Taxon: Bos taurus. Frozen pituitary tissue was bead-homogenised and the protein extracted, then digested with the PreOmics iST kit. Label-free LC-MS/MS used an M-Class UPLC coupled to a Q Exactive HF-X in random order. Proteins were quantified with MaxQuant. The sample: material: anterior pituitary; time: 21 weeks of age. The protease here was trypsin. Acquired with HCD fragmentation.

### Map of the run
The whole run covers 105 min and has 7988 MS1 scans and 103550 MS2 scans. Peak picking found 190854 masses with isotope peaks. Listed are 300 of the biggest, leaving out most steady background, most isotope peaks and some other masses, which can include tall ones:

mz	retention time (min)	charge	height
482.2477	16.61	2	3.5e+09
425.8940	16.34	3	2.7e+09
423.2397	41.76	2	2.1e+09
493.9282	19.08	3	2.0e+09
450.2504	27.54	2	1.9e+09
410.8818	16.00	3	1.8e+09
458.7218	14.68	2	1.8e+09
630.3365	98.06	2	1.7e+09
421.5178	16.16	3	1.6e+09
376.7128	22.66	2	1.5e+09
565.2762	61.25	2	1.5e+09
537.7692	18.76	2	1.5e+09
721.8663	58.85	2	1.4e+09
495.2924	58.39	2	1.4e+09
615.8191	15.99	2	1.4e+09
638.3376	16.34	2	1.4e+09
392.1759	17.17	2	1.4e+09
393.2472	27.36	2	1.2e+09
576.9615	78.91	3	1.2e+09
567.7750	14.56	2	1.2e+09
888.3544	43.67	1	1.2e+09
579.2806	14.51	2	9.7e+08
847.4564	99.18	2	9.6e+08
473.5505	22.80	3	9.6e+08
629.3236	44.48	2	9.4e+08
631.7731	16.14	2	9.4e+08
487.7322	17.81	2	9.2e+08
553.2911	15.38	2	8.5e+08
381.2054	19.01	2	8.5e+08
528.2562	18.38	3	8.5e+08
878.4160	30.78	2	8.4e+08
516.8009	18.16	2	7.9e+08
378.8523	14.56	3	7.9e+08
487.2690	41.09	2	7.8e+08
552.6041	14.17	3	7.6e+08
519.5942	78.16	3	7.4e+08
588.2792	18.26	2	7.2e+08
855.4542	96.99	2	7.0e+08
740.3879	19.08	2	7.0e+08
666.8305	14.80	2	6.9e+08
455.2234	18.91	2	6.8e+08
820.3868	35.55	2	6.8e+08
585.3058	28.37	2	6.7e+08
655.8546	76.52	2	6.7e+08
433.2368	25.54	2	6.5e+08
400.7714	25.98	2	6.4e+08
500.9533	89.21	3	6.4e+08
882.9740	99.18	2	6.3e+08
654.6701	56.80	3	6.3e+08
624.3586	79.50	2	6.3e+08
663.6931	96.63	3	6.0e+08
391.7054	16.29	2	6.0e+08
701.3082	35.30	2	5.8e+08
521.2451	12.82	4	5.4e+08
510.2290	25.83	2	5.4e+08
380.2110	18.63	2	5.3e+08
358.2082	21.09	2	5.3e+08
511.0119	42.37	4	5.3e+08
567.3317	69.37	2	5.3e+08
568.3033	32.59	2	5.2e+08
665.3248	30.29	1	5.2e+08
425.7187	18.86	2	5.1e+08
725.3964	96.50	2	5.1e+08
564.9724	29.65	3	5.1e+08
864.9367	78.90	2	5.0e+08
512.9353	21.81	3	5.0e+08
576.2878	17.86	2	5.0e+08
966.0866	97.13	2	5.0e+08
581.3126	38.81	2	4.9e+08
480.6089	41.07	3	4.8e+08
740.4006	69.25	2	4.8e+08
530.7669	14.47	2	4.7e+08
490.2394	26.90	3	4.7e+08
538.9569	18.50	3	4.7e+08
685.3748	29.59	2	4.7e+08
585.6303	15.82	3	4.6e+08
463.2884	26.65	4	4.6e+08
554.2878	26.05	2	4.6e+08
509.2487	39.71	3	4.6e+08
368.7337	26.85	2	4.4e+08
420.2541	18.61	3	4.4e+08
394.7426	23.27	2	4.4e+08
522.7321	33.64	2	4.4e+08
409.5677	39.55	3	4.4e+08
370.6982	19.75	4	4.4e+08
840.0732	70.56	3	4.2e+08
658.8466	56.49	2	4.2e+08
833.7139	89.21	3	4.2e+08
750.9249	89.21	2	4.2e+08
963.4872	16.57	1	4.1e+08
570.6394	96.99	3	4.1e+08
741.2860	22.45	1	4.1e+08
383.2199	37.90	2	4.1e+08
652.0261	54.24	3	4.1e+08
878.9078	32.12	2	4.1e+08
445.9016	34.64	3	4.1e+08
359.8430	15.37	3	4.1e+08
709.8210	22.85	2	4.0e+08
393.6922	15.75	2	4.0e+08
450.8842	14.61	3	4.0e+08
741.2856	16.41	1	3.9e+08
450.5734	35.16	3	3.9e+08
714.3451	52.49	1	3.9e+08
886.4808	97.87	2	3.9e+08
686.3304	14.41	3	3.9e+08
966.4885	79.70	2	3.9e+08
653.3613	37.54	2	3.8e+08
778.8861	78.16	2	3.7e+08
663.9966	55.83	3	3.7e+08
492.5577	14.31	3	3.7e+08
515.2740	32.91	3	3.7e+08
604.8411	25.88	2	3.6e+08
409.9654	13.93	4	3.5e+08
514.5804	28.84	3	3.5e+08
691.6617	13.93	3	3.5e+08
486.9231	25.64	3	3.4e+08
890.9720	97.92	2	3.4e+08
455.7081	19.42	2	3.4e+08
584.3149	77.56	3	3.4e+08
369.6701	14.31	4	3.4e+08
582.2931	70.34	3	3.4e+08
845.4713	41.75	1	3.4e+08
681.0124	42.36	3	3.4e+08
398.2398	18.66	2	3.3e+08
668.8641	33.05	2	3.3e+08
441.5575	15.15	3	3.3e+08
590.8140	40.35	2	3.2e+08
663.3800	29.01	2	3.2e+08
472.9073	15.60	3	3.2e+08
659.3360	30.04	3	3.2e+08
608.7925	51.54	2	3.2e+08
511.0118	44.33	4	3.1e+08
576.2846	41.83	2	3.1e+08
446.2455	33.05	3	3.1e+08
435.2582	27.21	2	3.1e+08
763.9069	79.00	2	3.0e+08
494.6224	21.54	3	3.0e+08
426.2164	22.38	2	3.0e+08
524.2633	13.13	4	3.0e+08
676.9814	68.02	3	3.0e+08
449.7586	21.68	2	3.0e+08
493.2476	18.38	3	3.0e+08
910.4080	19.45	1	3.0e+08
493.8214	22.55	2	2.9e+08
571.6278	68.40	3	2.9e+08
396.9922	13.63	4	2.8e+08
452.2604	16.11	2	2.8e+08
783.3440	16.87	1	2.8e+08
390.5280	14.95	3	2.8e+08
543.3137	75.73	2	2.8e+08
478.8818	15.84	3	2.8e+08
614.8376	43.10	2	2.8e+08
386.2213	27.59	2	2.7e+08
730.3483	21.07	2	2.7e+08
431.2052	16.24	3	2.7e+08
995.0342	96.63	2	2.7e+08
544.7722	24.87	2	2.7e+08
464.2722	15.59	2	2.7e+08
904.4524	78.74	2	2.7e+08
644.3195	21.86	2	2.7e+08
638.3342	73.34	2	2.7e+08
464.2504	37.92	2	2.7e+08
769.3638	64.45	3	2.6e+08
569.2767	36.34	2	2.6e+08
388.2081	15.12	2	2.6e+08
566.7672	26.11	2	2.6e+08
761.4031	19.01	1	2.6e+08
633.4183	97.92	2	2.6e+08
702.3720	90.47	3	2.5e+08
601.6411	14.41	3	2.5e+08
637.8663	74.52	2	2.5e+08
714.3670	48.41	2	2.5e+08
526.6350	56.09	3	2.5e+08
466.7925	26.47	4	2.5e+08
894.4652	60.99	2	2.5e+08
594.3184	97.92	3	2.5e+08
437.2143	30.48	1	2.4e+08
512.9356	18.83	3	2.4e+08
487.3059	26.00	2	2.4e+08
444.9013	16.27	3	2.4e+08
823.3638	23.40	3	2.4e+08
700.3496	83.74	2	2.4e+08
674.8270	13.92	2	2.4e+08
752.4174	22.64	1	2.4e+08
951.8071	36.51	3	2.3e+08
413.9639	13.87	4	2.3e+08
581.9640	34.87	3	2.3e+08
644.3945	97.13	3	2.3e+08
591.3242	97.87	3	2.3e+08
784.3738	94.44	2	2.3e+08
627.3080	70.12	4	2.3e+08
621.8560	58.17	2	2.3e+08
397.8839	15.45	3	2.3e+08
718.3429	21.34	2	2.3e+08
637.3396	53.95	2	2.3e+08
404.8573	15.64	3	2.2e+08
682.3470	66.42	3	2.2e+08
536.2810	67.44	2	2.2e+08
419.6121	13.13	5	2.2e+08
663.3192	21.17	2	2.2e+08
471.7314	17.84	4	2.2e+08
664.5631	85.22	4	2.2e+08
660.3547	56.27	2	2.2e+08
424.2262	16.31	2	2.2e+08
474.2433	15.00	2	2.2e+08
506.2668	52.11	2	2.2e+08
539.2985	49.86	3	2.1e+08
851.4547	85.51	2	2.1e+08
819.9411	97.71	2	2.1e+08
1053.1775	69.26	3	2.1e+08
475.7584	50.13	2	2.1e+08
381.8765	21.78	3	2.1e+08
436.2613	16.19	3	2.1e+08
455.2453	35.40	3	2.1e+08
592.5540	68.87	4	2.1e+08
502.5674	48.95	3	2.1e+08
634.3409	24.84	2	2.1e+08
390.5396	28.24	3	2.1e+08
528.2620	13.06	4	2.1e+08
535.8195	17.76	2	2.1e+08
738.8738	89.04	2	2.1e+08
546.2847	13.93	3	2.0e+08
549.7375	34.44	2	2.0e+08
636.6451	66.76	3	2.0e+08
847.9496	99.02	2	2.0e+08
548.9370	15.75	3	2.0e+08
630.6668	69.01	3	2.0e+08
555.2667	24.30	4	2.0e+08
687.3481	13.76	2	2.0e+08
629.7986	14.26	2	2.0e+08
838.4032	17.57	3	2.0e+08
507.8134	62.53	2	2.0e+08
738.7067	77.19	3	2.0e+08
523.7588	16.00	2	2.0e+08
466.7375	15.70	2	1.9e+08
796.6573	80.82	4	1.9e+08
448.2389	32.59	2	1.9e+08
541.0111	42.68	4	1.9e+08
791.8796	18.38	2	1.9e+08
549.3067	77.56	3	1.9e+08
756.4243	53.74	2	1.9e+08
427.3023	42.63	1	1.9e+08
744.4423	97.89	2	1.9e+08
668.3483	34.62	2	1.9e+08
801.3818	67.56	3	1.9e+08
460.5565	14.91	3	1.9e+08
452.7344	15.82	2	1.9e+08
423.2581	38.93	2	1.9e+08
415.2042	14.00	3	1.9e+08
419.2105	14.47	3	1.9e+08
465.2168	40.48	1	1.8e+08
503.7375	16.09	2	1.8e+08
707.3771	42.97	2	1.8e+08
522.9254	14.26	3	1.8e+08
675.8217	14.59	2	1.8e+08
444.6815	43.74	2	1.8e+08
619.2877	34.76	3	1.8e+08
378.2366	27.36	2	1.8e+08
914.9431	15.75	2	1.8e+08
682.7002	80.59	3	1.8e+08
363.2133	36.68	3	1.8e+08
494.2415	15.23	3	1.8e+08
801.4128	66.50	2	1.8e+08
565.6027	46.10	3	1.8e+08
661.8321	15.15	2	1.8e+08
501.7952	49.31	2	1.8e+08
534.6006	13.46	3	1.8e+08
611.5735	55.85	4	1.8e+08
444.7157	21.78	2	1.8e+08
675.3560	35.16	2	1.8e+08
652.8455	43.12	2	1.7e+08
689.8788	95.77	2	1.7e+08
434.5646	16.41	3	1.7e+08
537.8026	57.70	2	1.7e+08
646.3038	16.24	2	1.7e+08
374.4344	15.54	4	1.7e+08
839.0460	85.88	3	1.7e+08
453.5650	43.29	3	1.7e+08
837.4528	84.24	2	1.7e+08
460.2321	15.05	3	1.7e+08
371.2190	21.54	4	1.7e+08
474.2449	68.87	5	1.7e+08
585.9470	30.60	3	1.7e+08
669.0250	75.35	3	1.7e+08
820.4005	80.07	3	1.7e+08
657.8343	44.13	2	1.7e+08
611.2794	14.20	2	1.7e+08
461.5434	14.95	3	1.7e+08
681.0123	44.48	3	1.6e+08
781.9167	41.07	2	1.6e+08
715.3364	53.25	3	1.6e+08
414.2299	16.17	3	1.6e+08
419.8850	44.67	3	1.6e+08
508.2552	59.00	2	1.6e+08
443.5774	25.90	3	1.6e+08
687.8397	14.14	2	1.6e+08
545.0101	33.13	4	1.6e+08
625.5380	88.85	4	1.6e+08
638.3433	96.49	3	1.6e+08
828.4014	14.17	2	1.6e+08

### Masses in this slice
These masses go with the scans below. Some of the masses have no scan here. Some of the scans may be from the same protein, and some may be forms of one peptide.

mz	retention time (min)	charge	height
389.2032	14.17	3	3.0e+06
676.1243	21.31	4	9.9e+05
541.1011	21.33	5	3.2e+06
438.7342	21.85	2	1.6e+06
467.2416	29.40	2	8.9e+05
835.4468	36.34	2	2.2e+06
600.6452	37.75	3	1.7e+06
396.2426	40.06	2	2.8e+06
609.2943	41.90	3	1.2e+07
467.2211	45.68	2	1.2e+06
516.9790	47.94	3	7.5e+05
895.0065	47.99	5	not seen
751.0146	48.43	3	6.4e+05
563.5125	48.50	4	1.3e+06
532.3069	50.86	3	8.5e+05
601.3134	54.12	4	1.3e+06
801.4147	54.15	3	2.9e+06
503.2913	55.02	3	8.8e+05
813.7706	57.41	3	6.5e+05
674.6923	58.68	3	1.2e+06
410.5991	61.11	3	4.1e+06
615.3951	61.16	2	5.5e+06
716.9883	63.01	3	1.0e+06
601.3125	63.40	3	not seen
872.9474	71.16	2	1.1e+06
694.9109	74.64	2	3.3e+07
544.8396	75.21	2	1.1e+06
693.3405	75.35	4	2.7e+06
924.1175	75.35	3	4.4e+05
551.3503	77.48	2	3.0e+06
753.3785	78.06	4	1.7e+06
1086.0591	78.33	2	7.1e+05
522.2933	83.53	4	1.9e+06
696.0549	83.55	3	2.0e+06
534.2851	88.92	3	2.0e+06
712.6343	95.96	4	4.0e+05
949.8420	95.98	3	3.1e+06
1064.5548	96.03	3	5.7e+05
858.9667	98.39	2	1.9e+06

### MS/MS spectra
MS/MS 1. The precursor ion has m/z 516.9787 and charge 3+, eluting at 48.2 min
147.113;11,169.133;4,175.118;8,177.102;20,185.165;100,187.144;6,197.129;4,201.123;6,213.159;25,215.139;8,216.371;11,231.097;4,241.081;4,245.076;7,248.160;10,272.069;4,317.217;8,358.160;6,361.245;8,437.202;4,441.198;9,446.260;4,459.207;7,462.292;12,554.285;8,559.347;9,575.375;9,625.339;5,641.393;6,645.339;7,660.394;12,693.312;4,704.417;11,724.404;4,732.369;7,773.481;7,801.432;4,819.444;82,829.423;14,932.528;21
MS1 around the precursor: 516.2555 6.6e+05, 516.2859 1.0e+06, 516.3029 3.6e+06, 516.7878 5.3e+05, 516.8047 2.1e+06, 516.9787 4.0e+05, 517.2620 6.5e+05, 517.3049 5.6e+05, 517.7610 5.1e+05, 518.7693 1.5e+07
Identified fragments:
mz,ion
147.113,y1+
317.217,y3+
641.393,y6+
625.339,b6+
724.404,b7+
446.260,b9-NH3++
Top hit: RTPNGVVLAPVQLGK (prob. 90%)

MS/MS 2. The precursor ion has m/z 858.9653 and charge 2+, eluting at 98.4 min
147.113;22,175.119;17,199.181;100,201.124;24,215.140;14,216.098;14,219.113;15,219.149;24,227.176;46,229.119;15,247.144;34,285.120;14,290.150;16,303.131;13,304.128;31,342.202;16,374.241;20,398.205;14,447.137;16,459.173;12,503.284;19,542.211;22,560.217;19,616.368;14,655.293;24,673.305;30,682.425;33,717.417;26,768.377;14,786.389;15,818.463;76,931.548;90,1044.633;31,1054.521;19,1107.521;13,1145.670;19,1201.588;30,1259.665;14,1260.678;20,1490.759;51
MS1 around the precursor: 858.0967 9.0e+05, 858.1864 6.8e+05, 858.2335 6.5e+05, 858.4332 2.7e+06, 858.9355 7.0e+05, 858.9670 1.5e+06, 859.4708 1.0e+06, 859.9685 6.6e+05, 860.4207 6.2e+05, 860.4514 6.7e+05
Identified fragments:
mz,ion
147.113,y1+
374.241,y3+
503.284,y4+
616.368,y5+
717.417,y6+
818.463,y7+
931.548,y8+
1044.633,y9+
1145.670,y10+
1490.759,y13+
227.176,b2+
342.202,b3+
673.305,b6+
786.389,b7+
655.293,b6-H2O+
768.377,b7-H2O+
199.181,a2+
201.124,LD-CO internal
215.140,TI internal
229.119,LD internal
447.137,DDDT internal
459.173,LDDD internal
Top hit: ILDDDTIITTLENLK (prob. 99%)

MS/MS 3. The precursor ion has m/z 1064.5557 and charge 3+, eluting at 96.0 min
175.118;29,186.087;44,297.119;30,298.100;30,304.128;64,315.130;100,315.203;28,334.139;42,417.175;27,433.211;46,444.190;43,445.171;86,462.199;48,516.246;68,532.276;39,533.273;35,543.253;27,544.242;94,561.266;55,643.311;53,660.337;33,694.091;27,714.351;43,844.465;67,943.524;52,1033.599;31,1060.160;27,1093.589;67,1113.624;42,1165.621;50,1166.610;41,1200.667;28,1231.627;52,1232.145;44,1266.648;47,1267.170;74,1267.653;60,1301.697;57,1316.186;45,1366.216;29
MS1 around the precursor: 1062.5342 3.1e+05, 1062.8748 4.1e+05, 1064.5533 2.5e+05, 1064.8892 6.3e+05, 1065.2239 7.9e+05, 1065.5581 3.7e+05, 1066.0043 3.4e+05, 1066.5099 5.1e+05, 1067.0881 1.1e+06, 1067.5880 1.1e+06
Identified fragments:
mz,ion
315.203,y3+
844.465,y8+
943.524,y9+
1113.624,y11+
1200.667,y12+
1301.697,y13+
1093.589,y21++
1165.621,y23++
1266.648,y25++
1316.186,y26++
186.087,b2+
315.130,b3+
462.199,b4+
561.266,b5+
660.337,b6+
297.119,b3-H2O+
298.100,b3-NH3+
444.190,b4-H2O+
445.171,b4-NH3+
543.253,b5-H2O+
544.242,b5-NH3+
643.311,b6-NH3+
714.351,b7-NH3+
533.273,a5+
334.139,GEF internal
Top hit: QGEFVVAMGSPFALQNTITSGIVSSAQRPAK (prob. 90%)

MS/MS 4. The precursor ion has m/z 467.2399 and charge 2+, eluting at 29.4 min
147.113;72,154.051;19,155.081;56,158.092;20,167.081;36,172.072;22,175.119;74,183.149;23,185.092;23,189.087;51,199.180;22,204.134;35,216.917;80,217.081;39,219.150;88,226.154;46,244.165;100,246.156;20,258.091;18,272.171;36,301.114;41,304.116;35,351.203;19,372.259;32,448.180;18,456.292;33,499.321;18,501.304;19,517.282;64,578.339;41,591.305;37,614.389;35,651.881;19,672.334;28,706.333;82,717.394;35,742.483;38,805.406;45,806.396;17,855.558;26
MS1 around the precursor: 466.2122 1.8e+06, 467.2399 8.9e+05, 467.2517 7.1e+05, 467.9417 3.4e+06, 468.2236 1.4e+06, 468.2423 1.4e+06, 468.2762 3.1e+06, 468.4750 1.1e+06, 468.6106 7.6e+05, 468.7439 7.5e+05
Identified fragments:
mz,ion
147.113,y1+
517.282,y4+
717.394,y6+
217.081,b2+
304.116,b3+
189.087,a2+
Top hit: SESLPC[Carbamidomethyl]IK (prob. 90%)

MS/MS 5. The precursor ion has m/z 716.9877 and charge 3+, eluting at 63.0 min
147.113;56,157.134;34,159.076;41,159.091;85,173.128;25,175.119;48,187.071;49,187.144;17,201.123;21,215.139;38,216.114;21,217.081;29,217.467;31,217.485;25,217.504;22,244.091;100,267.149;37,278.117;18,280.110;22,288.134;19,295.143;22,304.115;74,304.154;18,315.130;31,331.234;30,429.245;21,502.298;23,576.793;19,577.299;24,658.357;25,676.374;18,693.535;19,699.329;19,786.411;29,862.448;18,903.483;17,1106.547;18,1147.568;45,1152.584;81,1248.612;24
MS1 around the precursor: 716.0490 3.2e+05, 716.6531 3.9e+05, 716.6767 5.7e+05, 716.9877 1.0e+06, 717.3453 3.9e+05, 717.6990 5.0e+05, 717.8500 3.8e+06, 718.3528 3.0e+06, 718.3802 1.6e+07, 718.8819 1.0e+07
Identified fragments:
mz,ion
175.119,y1+
502.298,y4+
1152.584,y10+
576.793,y10++
187.071,b2+
244.091,b3+
315.130,b4+
159.076,a2+
577.299,y10++ isotope
Top hit: DAGAC[Carbamidomethyl]FSASEPDAMHVVLDR picked at isotope +1 (prob. 90%)

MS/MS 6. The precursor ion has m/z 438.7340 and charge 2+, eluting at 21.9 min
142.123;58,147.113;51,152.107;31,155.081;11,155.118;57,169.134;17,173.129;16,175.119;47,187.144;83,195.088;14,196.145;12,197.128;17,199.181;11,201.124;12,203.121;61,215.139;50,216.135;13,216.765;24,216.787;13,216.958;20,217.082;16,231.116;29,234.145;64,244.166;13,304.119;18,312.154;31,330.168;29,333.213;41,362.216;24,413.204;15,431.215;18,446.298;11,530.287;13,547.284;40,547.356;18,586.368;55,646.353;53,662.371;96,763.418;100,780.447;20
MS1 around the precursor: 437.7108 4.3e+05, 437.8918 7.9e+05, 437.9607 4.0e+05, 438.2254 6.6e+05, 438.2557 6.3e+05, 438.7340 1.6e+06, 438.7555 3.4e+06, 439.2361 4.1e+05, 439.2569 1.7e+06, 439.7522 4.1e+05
Identified fragments:
mz,ion
175.119,y1+
547.284,y5+
646.353,y6+
231.116,b2+
203.121,a2+
Top hit: VMVTVGDR (prob. 90%)

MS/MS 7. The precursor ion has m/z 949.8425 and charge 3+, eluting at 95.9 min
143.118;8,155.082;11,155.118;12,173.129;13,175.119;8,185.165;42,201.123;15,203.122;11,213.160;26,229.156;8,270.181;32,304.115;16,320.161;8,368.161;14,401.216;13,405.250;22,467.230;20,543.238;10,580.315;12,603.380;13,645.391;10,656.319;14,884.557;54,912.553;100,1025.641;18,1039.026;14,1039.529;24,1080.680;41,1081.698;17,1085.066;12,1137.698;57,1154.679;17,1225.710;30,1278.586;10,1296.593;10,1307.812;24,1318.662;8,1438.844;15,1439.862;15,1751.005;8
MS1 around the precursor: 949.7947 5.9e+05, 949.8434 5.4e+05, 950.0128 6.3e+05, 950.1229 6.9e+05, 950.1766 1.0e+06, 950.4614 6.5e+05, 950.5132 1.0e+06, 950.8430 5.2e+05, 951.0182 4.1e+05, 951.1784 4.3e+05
Identified fragments:
mz,ion
603.380,y6+
884.557,y9+
1080.680,y11+
1137.698,y12+
1307.812,y14+
1438.844,y15+
1085.066,y22++
213.160,b2+
270.181,b3+
580.315,b5+
1296.593,b12+
1278.586,b12-H2O+
185.165,a2+
155.082,GP internal
320.161,VGY internal
368.161,GYF internal
467.230,VGYF internal
Top hit: IVGYFVSGC[Carbamidomethyl]DPTIMGIGPVPAISGALKK (prob. 90%)
Probable second peptide in the scan: SIMNGGLAEIPGLSINLAK, charge 2, m/z 949.53; its peaks: b2+ 201.123, y6+ 645.391, y9+ 912.553, y10+ 1025.641, y11+ 1154.679, y12+ 1225.710

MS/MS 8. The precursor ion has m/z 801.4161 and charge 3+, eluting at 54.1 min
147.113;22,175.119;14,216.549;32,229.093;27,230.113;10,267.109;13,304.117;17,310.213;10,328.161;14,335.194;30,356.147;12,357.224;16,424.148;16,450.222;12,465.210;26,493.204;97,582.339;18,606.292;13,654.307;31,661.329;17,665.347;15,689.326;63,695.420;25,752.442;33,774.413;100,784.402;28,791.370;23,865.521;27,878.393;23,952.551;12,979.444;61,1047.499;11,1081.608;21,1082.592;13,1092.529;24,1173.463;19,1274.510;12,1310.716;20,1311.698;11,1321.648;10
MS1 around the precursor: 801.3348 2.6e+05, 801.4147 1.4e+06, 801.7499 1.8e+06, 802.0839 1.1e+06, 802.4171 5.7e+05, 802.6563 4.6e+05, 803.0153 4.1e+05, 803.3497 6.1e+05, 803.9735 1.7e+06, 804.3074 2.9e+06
Identified fragments:
mz,ion
147.113,y1+
335.194,y3+
450.222,y4+
654.307,y6+
791.370,y7+
878.393,y8+
979.444,y9+
1092.529,y10+
1321.648,y12+
661.329,y12++
357.224,b3+
582.339,b6+
695.420,b7+
752.442,b8+
865.521,b9+
952.551,b10+
1081.608,b11+
1310.716,b13+
230.113,TQ internal
304.117,DST internal
Top hit: RSLPAGLGLSETQITSHGFDSTK (prob. 99%)

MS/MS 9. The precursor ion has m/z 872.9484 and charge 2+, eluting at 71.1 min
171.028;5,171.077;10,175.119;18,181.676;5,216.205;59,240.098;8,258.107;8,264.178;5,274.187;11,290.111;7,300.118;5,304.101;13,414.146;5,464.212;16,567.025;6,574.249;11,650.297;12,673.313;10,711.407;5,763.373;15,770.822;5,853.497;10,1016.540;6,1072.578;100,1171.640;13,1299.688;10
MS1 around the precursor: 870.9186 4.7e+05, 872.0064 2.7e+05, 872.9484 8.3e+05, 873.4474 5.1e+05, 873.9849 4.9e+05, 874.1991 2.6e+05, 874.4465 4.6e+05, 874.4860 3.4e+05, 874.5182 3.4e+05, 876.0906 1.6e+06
Identified fragments:
mz,ion
175.119,y1+
464.212,y4+
650.297,y5+
763.373,y6+
1072.578,y9+
1171.640,y10+
1299.688,y11+
574.249,b5+
673.313,b6+
171.077,b2-H2O+
300.118,b3-H2O+
240.098,EQ-H2O internal
258.107,EQ internal
Top hit: TSEQQVPLVLWSSDR (prob. 99%)

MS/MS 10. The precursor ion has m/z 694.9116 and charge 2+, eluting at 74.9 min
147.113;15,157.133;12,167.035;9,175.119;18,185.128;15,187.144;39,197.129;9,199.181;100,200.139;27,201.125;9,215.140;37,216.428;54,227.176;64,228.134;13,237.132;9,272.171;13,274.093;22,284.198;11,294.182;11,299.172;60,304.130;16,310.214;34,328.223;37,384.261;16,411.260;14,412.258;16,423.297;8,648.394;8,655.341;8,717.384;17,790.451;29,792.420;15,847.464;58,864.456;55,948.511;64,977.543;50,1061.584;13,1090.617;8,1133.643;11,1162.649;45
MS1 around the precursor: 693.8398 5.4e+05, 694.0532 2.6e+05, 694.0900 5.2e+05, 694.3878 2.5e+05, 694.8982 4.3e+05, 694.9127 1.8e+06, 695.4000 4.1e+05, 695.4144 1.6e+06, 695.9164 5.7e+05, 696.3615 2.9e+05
Identified fragments:
mz,ion
147.113,y1+
294.182,y2+
790.451,y7+
847.464,y8+
948.511,y9+
1162.649,y11+
227.176,b2+
328.223,b3+
310.214,b3-H2O+
423.297,b4-H2O+
199.181,a2+
187.144,IT-CO internal
197.129,IT-H2O internal
215.140,IT internal
Top hit: IITLTGPTNAIFK (prob. 99%)
Probable second peptide in the scan: LANILFTQELAR, charge 2, m/z 694.90; its peaks: y1+ 175.119, b2+ 185.128, b3+ 299.172, b4+ 412.258, y6+ 717.384, y7+ 864.456, y8+ 977.543

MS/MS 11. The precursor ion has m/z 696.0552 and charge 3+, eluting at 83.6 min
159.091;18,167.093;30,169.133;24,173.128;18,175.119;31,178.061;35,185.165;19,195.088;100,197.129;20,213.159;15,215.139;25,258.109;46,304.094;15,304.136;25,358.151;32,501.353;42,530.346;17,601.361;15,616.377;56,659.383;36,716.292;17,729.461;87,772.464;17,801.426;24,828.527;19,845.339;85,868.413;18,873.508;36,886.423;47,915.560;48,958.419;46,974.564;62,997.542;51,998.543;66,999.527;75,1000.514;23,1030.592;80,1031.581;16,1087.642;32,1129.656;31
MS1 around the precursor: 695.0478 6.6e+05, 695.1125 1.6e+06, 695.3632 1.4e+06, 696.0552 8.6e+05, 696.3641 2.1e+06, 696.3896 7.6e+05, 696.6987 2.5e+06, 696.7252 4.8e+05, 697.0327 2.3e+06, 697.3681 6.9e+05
Identified fragments:
mz,ion
175.119,y1+
530.346,y4+
659.383,y5+
772.464,y6+
873.508,y7+
974.564,y8+
1087.642,y9+
886.423,b8+
999.527,b9+
868.413,b8-H2O+
Top hit: GRILDDDTIITTLENLKR (prob. 90%)
Probable second peptide in the scan: GHYTEGAELVDSVLDVVRK, charge 3, m/z 696.36; its peaks: b2+ 195.088, b3+ 358.151, y4+ 501.353, y5+ 616.377, y6+ 729.461, y7+ 828.527, b8+ 845.339, y8+ 915.560, b9+ 958.419, y9+ 1030.592, y10+ 1129.656

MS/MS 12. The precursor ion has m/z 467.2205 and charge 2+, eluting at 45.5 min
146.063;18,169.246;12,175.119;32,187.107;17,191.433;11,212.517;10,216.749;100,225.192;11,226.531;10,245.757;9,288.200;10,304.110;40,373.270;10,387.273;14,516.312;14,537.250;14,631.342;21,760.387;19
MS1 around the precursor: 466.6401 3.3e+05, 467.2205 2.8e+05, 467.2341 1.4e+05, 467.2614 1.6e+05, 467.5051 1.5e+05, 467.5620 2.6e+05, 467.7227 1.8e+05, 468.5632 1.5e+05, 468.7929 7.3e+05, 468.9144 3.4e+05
Identified fragments:
mz,ion
175.119,y1+
288.200,y2+
387.273,y3+
516.312,y4+
631.342,y5+
760.387,y6+
146.063,a1+
Top hit: [Acetyl]-MEDEVIR (prob. 99%)

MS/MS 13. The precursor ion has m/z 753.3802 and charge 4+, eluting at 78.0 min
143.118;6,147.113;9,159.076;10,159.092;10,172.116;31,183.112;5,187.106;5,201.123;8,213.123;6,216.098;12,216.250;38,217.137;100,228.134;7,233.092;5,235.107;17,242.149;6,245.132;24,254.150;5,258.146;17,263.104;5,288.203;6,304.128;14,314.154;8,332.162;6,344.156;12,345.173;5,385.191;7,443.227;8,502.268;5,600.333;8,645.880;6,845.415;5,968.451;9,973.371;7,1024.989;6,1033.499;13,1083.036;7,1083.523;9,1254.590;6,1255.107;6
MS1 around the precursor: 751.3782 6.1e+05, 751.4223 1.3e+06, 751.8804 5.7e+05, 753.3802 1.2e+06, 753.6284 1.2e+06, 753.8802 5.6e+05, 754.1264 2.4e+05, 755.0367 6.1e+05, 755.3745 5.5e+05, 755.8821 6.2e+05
Identified fragments:
mz,ion
147.113,y1+
600.333,y5+
1033.499,y17++
1083.036,y18++
245.132,b2+
332.162,b3+
502.268,b5+
845.415,b8+
258.146,y2-H2O+
1024.989,y17-NH3++
314.154,b3-H2O+
385.191,b4-H2O+
217.137,a2+
159.076,SA internal
183.112,LS-H2O internal
187.106,VS internal
201.123,LS internal
216.098,SQ internal
228.134,QV internal
242.149,IQ internal
344.156,SQQ internal
345.173,SAVS internal
443.227,VSQQ internal
Top hit: MLSAVSQQVQC[Carbamidomethyl]IQEALREHSNPNLEK picked at isotope +1 (prob. 90%)

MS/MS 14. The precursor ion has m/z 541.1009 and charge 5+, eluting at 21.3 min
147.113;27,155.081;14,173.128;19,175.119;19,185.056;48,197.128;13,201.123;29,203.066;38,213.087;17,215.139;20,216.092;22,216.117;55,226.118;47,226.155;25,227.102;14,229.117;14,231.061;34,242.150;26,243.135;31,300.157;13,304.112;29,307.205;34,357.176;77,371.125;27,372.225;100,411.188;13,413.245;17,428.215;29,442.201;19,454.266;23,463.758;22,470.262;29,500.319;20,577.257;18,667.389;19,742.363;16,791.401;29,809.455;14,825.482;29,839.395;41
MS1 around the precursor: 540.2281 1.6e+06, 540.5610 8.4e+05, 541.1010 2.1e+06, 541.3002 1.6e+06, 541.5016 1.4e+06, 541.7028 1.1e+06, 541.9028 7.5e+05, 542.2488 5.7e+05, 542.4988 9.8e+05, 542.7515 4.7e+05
Identified fragments:
mz,ion
147.113,y1+
372.225,y3+
500.319,y4+
307.205,y5++
825.482,y7+
413.245,y7++
231.061,b2+
242.150,y4-NH3++
203.066,a2+
454.266,PVKE internal
Top hit: DDSAKPKPEEVVKPVKEPDIKPQK (prob. 90%)

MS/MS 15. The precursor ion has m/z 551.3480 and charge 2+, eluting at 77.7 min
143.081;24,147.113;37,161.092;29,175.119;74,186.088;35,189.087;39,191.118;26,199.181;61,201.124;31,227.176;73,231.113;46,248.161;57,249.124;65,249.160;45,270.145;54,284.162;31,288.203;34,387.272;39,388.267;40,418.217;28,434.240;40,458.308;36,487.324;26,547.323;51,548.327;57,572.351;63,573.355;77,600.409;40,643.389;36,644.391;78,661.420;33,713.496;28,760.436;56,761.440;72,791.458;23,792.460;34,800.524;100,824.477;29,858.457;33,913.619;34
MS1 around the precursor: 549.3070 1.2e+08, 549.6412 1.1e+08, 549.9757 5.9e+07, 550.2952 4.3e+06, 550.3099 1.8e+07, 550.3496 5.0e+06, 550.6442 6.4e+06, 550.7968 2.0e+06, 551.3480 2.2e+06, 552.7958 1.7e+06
Identified fragments:
mz,ion
147.113,y1+
487.324,y5+
600.409,y6+
713.496,y7+
800.524,y8+
189.087,b2+
284.162,b3-H2O+
161.092,a2+
Top hit: STISLLVAGLK (prob. 99%)

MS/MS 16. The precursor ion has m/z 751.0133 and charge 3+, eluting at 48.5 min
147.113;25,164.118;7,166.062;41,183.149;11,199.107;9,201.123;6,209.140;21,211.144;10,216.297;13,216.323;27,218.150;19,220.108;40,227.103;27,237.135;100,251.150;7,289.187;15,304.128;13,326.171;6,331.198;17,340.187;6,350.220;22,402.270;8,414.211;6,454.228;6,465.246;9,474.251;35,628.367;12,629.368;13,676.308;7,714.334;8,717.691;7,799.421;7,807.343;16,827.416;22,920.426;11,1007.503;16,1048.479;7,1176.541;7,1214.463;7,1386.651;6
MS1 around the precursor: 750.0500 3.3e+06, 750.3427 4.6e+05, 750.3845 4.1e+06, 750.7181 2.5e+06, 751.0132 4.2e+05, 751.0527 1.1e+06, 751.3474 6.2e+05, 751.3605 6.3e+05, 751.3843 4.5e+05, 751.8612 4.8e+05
Identified fragments:
mz,ion
147.113,y1+
331.198,y3+
714.334,b6+
827.416,b7+
414.211,b7++
454.228,b8-NH3++
799.421,a7+
Top hit: YREAHGLPIMESNC[Carbamidomethyl]FDPSK (prob. 90%)

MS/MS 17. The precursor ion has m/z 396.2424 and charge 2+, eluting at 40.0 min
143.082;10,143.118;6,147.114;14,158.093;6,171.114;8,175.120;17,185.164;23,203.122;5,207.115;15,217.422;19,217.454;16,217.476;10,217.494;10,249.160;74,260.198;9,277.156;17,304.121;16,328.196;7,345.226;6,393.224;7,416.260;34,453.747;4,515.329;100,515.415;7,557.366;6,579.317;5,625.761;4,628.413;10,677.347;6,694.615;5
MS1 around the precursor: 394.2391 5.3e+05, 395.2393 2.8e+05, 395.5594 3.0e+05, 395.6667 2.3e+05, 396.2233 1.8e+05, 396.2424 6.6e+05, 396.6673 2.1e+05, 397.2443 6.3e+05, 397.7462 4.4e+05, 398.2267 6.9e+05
Identified fragments:
mz,ion
175.120,y1+
345.226,y3+
416.260,y4+
515.329,y5+
628.413,y6+
277.156,b2+
158.093,y1-NH3+
328.196,y3-NH3+
249.160,a2+
143.118,VA-CO internal
171.114,VA internal
Top hit: YLVALGR (prob. 99%)

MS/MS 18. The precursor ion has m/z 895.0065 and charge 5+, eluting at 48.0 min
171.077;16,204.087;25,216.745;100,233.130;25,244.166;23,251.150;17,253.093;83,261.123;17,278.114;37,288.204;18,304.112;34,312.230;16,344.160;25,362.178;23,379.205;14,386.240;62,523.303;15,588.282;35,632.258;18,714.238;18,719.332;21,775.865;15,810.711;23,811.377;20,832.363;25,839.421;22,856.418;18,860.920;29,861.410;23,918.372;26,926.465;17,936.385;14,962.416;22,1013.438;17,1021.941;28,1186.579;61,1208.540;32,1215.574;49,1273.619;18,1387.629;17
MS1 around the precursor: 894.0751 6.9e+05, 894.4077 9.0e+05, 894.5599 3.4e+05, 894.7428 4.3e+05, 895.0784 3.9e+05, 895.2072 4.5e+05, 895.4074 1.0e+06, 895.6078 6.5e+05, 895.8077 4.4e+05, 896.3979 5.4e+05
Identified fragments:
mz,ion
386.240,y4+
523.303,y5+
839.421,y8+
926.465,y9+
1186.579,y11+
1273.619,y12+
775.865,y14++
860.920,y16++
1215.574,y22++
810.711,y22+++
379.205,b3+
832.363,b14++
362.178,b3-NH3+
962.416,b16-NH3++
Top hit: QIHMVHKPDDDTDMYNTPYTYNAGLYNSPYSTQSHPAAK (prob. 90%)

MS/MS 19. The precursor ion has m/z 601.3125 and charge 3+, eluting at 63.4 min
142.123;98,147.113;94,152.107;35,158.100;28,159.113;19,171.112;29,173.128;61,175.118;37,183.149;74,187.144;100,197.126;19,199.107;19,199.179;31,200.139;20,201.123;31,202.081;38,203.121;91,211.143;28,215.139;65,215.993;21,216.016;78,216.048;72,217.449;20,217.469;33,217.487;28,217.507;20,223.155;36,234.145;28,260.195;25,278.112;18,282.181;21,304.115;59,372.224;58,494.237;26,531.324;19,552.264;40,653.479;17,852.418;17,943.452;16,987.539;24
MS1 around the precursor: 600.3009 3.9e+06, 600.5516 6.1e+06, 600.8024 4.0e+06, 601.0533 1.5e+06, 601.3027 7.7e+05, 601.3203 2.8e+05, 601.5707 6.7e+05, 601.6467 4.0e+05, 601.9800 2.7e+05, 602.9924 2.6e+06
Identified fragments: none made
Top hit: no confident match

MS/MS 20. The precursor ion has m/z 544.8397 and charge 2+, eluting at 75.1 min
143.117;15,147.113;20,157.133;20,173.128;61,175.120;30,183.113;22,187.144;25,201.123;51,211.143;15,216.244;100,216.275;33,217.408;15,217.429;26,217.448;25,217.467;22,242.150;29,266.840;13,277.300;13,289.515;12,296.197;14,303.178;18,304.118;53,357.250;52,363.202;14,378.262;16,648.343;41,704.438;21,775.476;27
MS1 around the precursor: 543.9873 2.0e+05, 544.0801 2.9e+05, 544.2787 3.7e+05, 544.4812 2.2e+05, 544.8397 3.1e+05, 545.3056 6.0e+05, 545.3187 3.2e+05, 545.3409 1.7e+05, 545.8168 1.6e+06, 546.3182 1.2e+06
Identified fragments:
mz,ion
147.113,y1+
357.250,y3+
704.438,y6+
775.476,y7+
201.123,b2+
183.113,b2-H2O+
296.197,b3-H2O+
173.128,a2+
Top hit: VTIAAYLPLK (prob. 99%)

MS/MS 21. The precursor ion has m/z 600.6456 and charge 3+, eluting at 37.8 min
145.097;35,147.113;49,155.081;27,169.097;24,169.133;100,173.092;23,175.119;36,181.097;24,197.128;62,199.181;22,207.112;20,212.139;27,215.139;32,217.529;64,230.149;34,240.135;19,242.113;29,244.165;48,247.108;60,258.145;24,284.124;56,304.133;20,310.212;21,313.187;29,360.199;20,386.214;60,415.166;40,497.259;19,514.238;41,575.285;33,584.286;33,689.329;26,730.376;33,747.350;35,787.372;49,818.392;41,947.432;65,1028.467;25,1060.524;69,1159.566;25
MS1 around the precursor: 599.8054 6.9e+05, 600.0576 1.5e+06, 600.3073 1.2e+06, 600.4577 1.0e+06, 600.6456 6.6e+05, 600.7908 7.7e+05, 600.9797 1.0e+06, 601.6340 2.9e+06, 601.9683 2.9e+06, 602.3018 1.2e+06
Identified fragments:
mz,ion
147.113,y1+
575.285,y5+
689.329,y6+
730.376,y13++
242.113,b3+
258.145,y2-H2O+
Top hit: SGPVILADETKNPAMEK (prob. 90%)
Probable second peptide in the scan: TKPADMVIEAYSHGQR, charge 3, m/z 601.63; its peaks: y1+ 175.119, b2+ 230.149, y3+ 360.199, y4+ 497.259, y5+ 584.286, y6+ 747.350, y7+ 818.392, y8+ 947.432, y9+ 1060.524

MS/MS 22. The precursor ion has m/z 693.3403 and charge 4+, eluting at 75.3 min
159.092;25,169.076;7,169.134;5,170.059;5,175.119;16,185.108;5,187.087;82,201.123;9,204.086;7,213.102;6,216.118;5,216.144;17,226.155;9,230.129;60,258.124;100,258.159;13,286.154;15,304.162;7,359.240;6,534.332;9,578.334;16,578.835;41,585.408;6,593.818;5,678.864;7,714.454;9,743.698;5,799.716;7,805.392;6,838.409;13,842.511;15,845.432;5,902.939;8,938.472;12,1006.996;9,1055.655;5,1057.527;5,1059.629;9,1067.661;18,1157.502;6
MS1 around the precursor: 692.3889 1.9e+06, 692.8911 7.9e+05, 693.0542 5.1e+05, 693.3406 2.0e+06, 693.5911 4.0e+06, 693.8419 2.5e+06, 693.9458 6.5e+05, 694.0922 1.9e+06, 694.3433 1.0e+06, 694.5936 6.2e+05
Identified fragments:
mz,ion
175.119,y1+
359.240,y3+
585.408,y5+
714.454,y6+
842.511,y7+
1067.661,y9+
534.332,y9++
678.864,y11++
845.432,y14++
902.939,y15++
938.472,y16++
1006.996,y17++
1057.527,y18++
805.392,y20+++
838.409,y21+++
258.124,b2+
230.129,a2+
226.155,PK internal
258.159,WV-CO internal
286.154,WV internal
159.092,W immonium
Top hit: AWVWNTHADFADEC[Carbamidomethyl]PKQELLAIR (prob. 99%)

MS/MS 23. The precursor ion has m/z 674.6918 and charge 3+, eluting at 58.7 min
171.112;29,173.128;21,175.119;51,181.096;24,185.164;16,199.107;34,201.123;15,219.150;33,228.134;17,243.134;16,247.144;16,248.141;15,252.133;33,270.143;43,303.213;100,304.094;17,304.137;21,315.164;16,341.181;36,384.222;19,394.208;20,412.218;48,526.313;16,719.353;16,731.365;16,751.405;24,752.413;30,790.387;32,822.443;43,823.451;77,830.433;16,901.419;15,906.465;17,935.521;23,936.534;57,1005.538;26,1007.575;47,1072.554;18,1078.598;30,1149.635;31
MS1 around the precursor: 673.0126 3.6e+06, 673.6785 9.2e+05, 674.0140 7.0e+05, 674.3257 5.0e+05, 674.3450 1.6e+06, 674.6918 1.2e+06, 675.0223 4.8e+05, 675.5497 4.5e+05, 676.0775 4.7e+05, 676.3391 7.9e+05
Identified fragments:
mz,ion
719.353,y7+
790.387,y8+
171.112,b2+
906.465,b11+
1005.538,b12+
901.419,y9-NH3+
Top hit: GLAVGHGAVSGVVQAVDAETGK (prob. 60%)

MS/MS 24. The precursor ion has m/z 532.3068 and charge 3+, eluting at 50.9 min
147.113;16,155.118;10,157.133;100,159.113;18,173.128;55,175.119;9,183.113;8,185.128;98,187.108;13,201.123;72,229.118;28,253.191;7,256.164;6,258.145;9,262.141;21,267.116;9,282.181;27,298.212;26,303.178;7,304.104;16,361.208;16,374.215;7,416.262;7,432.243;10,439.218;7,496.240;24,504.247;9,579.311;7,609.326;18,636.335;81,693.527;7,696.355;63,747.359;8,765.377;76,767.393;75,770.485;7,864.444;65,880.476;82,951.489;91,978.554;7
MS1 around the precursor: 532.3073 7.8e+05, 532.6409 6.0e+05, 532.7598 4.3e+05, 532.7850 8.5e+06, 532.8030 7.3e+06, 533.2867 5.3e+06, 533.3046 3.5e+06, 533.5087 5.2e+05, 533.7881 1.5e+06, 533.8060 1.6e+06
Identified fragments: none made
Top hit: not identified
A peptide near this m/z would explain some peaks: LSVEGFAVDK, charge 2, m/z 532.79; its peaks: y1+ 147.113, b2+ 201.123, y2+ 262.141, y3+ 361.208, y4+ 432.243, y5+ 579.311, y6+ 636.335, y7+ 765.377, y8+ 864.444

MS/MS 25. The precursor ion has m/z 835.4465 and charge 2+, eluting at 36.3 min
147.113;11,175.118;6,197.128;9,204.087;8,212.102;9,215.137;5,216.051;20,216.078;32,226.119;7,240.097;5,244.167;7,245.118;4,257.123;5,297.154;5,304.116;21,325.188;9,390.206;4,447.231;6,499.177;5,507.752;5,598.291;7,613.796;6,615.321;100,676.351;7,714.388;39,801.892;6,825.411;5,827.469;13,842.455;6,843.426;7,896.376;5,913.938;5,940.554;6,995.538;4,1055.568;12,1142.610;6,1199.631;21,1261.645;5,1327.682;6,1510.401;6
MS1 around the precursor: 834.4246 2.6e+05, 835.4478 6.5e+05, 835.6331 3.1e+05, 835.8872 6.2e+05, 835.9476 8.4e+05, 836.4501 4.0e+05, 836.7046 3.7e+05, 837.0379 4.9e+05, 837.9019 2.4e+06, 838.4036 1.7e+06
Identified fragments:
mz,ion
175.118,y1+
390.206,y3+
447.231,y4+
615.321,y6+
714.388,y7+
827.469,y8+
940.554,y9+
1142.610,y11+
1199.631,y12+
1327.682,y13+
215.137,b2+
843.426,b8+
1055.568,b10+
197.128,b2-H2O+
325.188,b3-H2O+
598.291,b6-NH3+
825.411,b8-H2O+
226.119,PAG internal
257.123,QQ internal
Top hit: LTQQGSDLIVPAGSQR (prob. 99%)

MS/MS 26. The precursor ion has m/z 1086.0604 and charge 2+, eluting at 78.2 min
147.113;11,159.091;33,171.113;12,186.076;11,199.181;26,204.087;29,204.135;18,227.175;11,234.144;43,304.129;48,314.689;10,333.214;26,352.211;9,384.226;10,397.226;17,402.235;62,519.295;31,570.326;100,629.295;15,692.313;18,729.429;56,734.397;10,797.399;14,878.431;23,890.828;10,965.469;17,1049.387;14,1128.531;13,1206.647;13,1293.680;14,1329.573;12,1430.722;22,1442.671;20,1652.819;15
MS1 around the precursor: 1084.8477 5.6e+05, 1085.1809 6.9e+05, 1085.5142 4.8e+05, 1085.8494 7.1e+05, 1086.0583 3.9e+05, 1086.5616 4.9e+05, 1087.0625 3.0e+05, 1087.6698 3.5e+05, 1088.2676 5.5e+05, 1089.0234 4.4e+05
Identified fragments:
mz,ion
147.113,y1+
234.144,y2+
333.214,y3+
519.295,y4+
729.429,y6+
1206.647,y10+
1293.680,y11+
1430.722,y12+
171.113,b2+
878.431,b8+
965.469,b9+
1128.531,b10+
1442.671,b13+
1652.819,b15+
159.091,W immonium
Top hit: AVDDLNLHSYSNLPIWVSK (prob. 99%)

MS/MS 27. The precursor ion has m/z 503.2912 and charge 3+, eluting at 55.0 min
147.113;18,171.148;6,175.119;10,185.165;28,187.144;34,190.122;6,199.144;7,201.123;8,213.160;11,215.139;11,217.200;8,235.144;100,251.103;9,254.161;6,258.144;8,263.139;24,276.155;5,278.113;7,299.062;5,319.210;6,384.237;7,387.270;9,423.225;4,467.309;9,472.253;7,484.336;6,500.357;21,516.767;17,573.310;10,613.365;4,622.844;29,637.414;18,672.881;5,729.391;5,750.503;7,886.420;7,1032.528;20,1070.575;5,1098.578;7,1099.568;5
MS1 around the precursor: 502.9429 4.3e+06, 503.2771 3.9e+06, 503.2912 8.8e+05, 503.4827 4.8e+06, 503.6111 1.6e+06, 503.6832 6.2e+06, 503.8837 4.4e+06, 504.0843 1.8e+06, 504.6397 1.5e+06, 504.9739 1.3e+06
Identified fragments:
mz,ion
175.119,y1+
472.253,y4+
729.391,y7+
622.844,b12-H2O++
215.139,a2+
Top hit: ELRGPLIGSLPEAR (prob. 60%)

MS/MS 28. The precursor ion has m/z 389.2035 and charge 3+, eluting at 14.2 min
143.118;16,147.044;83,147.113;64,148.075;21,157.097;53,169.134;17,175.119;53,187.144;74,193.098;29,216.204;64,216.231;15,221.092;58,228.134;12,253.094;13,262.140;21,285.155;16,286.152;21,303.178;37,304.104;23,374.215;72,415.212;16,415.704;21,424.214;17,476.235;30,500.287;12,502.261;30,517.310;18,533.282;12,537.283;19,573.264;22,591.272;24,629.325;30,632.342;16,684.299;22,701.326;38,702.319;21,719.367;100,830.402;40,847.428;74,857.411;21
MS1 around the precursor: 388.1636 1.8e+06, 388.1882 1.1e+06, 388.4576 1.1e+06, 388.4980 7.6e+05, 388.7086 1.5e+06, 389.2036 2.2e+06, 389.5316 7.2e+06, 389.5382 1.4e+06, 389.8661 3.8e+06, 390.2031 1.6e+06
Identified fragments:
mz,ion
175.119,y1+
303.178,y2+
374.215,y3+
537.283,y4+
476.235,y7++
500.287,b4+
629.325,b5+
286.152,y2-NH3+
187.144,a2+
Top hit: TIREEYAQR (prob. 99%)
Probable second peptide in the scan: YGVQSDRVDK, charge 3, m/z 389.53; its peaks: y1+ 147.113, b2+ 221.092, y2+ 262.140, y4+ 517.310, y5+ 632.342, y6+ 719.367, y7+ 847.428

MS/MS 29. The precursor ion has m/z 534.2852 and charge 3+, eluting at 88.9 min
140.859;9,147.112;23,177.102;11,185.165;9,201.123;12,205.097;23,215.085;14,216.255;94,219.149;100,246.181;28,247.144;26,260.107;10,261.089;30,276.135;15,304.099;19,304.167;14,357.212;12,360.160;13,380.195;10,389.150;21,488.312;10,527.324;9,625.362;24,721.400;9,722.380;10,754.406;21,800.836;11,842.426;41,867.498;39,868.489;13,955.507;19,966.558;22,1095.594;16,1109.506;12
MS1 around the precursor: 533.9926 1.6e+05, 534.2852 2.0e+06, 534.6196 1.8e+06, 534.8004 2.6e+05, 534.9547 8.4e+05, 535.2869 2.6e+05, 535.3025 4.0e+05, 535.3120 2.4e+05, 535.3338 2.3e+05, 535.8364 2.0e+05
Identified fragments:
mz,ion
147.112,y1+
246.181,y2+
488.312,y4+
625.362,y5+
754.406,y6+
867.498,y7+
966.558,y8+
1095.594,y9+
247.144,b2+
304.167,b3+
357.212,y3-H2O+
219.149,a2+
177.102,FG-CO internal
205.097,FG internal
260.107,GAM internal
261.089,ME internal
276.135,FGA internal
360.160,MEV internal
380.195,LEH internal
389.150,GAME internal
Top hit: VFGAMEVLEHLEVK (prob. 99%)

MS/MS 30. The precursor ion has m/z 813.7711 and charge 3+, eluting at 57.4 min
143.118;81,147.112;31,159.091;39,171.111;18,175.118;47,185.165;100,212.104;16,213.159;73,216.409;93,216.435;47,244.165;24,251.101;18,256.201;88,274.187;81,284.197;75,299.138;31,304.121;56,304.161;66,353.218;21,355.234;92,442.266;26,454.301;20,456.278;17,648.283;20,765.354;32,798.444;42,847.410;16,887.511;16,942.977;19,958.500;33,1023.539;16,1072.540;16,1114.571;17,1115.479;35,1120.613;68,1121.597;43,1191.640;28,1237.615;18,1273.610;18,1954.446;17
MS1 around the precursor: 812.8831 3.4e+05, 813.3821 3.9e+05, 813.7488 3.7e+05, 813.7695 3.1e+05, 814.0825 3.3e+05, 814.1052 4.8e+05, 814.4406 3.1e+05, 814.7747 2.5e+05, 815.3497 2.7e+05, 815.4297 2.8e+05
Identified fragments:
mz,ion
175.118,y1+
274.187,y2+
798.444,y7+
1120.613,y10+
1191.640,y11+
942.977,y18++
213.159,b2+
284.197,b3+
442.266,b5+
353.218,b4-H2O+
185.165,a2+
256.201,a3+
143.118,VA-CO internal
171.111,VA internal
Top hit: VLASALPTDSHGVAPPQPQALDVR (prob. 90%)

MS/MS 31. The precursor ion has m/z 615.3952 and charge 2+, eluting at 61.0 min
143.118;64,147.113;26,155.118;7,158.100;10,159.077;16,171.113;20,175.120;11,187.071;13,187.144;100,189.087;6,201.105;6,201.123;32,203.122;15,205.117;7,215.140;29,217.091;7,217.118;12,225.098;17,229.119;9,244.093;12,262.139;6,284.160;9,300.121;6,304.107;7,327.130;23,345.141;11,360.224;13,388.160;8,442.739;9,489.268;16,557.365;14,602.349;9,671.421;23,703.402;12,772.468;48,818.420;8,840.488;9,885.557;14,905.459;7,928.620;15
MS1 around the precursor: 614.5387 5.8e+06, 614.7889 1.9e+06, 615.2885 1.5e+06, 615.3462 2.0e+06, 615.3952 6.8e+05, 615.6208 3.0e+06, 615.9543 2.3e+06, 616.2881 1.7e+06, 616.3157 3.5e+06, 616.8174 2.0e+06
Relative to scan 15, the neutral mass is about 128.09 Da heavier. Shared peaks include scan 15's b2+ and y1+. Moved by the same mass: scan 15's y8+ to 928.620 (y9+ here).
Identified fragments:
mz,ion
147.113,y1+
928.620,y9+
189.087,b2+
284.160,b3-H2O+
Top hit: STISLLVAGLKK (prob. 90%)
Probable second peptide in the scan: DAGTITGLNVLR, charge 2, m/z 615.35; its peaks: y1+ 175.120, b2+ 187.071, b3+ 244.093, b4+ 345.141, y6+ 671.421, y7+ 772.468, y8+ 885.557

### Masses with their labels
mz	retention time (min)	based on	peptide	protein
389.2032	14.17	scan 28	TIREEYAQR	ITGA1
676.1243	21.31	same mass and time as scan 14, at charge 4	DDSAKPKPEEVVKPVKEPDIKPQK	BROX
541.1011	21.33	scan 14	DDSAKPKPEEVVKPVKEPDIKPQK	BROX
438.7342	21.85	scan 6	VMVTVGDR	NUP210
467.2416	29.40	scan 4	SESLPC[Carbamidomethyl]IK	ITGA1
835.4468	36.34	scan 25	LTQQGSDLIVPAGSQR	ARFIP1
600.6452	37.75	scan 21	SGPVILADETKNPAMEK	ARFIP1
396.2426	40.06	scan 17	YLVALGR	PDLIM7
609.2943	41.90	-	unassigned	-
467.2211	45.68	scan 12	[Acetyl]-MEDEVIR	TCEA1
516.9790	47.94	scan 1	RTPNGVVLAPVQLGK	DYNC1H1
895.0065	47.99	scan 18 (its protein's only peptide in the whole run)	QIHMVHKPDDDTDMYNTPYTYNAGLYNSPYSTQSHPAAK	SORBS2 (rests on one peptide)
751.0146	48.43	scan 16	YREAHGLPIMESNC[Carbamidomethyl]FDPSK	NDUFB11
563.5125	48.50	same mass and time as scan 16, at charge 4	YREAHGLPIMESNC[Carbamidomethyl]FDPSK	NDUFB11
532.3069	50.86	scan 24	unassigned	-
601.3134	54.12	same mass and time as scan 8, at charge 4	RSLPAGLGLSETQITSHGFDSTK	ARFIP1
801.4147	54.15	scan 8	RSLPAGLGLSETQITSHGFDSTK	ARFIP1
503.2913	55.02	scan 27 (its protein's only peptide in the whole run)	ELRGPLIGSLPEAR (uncertain)	QPCTL, if the peptide is right (rests on one peptide)
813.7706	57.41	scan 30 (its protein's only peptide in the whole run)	VLASALPTDSHGVAPPQPQALDVR	NOXA1 (rests on one peptide)
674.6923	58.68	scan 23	GLAVGHGAVSGVVQAVDAETGK (uncertain)	NUP210, if the peptide is right
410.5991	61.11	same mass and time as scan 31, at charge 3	STISLLVAGLKK	DYNC1H1
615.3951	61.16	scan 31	STISLLVAGLKK	DYNC1H1
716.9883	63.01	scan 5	DAGAC[Carbamidomethyl]FSASEPDAMHVVLDR picked at isotope +1	GATD1
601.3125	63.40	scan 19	unassigned	-
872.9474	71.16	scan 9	TSEQQVPLVLWSSDR	ATP6AP1
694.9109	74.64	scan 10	IITLTGPTNAIFK	PCBP1
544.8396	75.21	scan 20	VTIAAYLPLK	NUP210
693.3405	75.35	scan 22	AWVWNTHADFADEC[Carbamidomethyl]PKQELLAIR	RANBP1
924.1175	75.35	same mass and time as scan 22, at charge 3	AWVWNTHADFADEC[Carbamidomethyl]PKQELLAIR	RANBP1
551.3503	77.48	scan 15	STISLLVAGLK	DYNC1H1
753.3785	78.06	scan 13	MLSAVSQQVQC[Carbamidomethyl]IQEALREHSNPNLEK picked at isotope +1	DYNC1H1
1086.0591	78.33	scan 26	AVDDLNLHSYSNLPIWVSK	DYNC1H1
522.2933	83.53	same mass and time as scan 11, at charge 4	GRILDDDTIITTLENLKR	DYNC1H1
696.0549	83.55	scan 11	GRILDDDTIITTLENLKR	DYNC1H1
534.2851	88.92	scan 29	VFGAMEVLEHLEVK	NUP210
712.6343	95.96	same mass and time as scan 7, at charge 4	IVGYFVSGC[Carbamidomethyl]DPTIMGIGPVPAISGALKK	ACAA2
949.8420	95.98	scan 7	IVGYFVSGC[Carbamidomethyl]DPTIMGIGPVPAISGALKK	ACAA2
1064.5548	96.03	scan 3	QGEFVVAMGSPFALQNTITSGIVSSAQRPAK	HTRA2
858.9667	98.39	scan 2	ILDDDTIITTLENLK	DYNC1H1

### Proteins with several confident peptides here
- Scans 1, 2, 11, 13, 15, 26 and 31: 7 peptides of Cytoplasmic dynein 1 heavy chain 1 (DYNC1H1, E1BDX8). These scans cover residues 798-809, 883-901, 1992-2017, 2668-2682 and 3783-3800 of its 4671 residues.
- Scans 4 and 28: 2 peptides of Integrin alpha-1 (ITGA1, F1MMN6). These scans cover residues 87-94 and 611-619 of its 1179 residues.
- Scans 6, 20 and 29: 3 peptides of Nucleoporin 210 (NUP210, F1MPW7). These scans cover residues 637-646, 1579-1586 and 1713-1726 of its 1889 residues. Scan 23 may belong here too.
- Scans 8, 21 and 25: 3 peptides of ADP ribosylation factor interacting protein 1 (ARFIP1, A0A3Q1LN78). These scans cover residues 64-86, 117-132 and 137-153 of its 402 residues.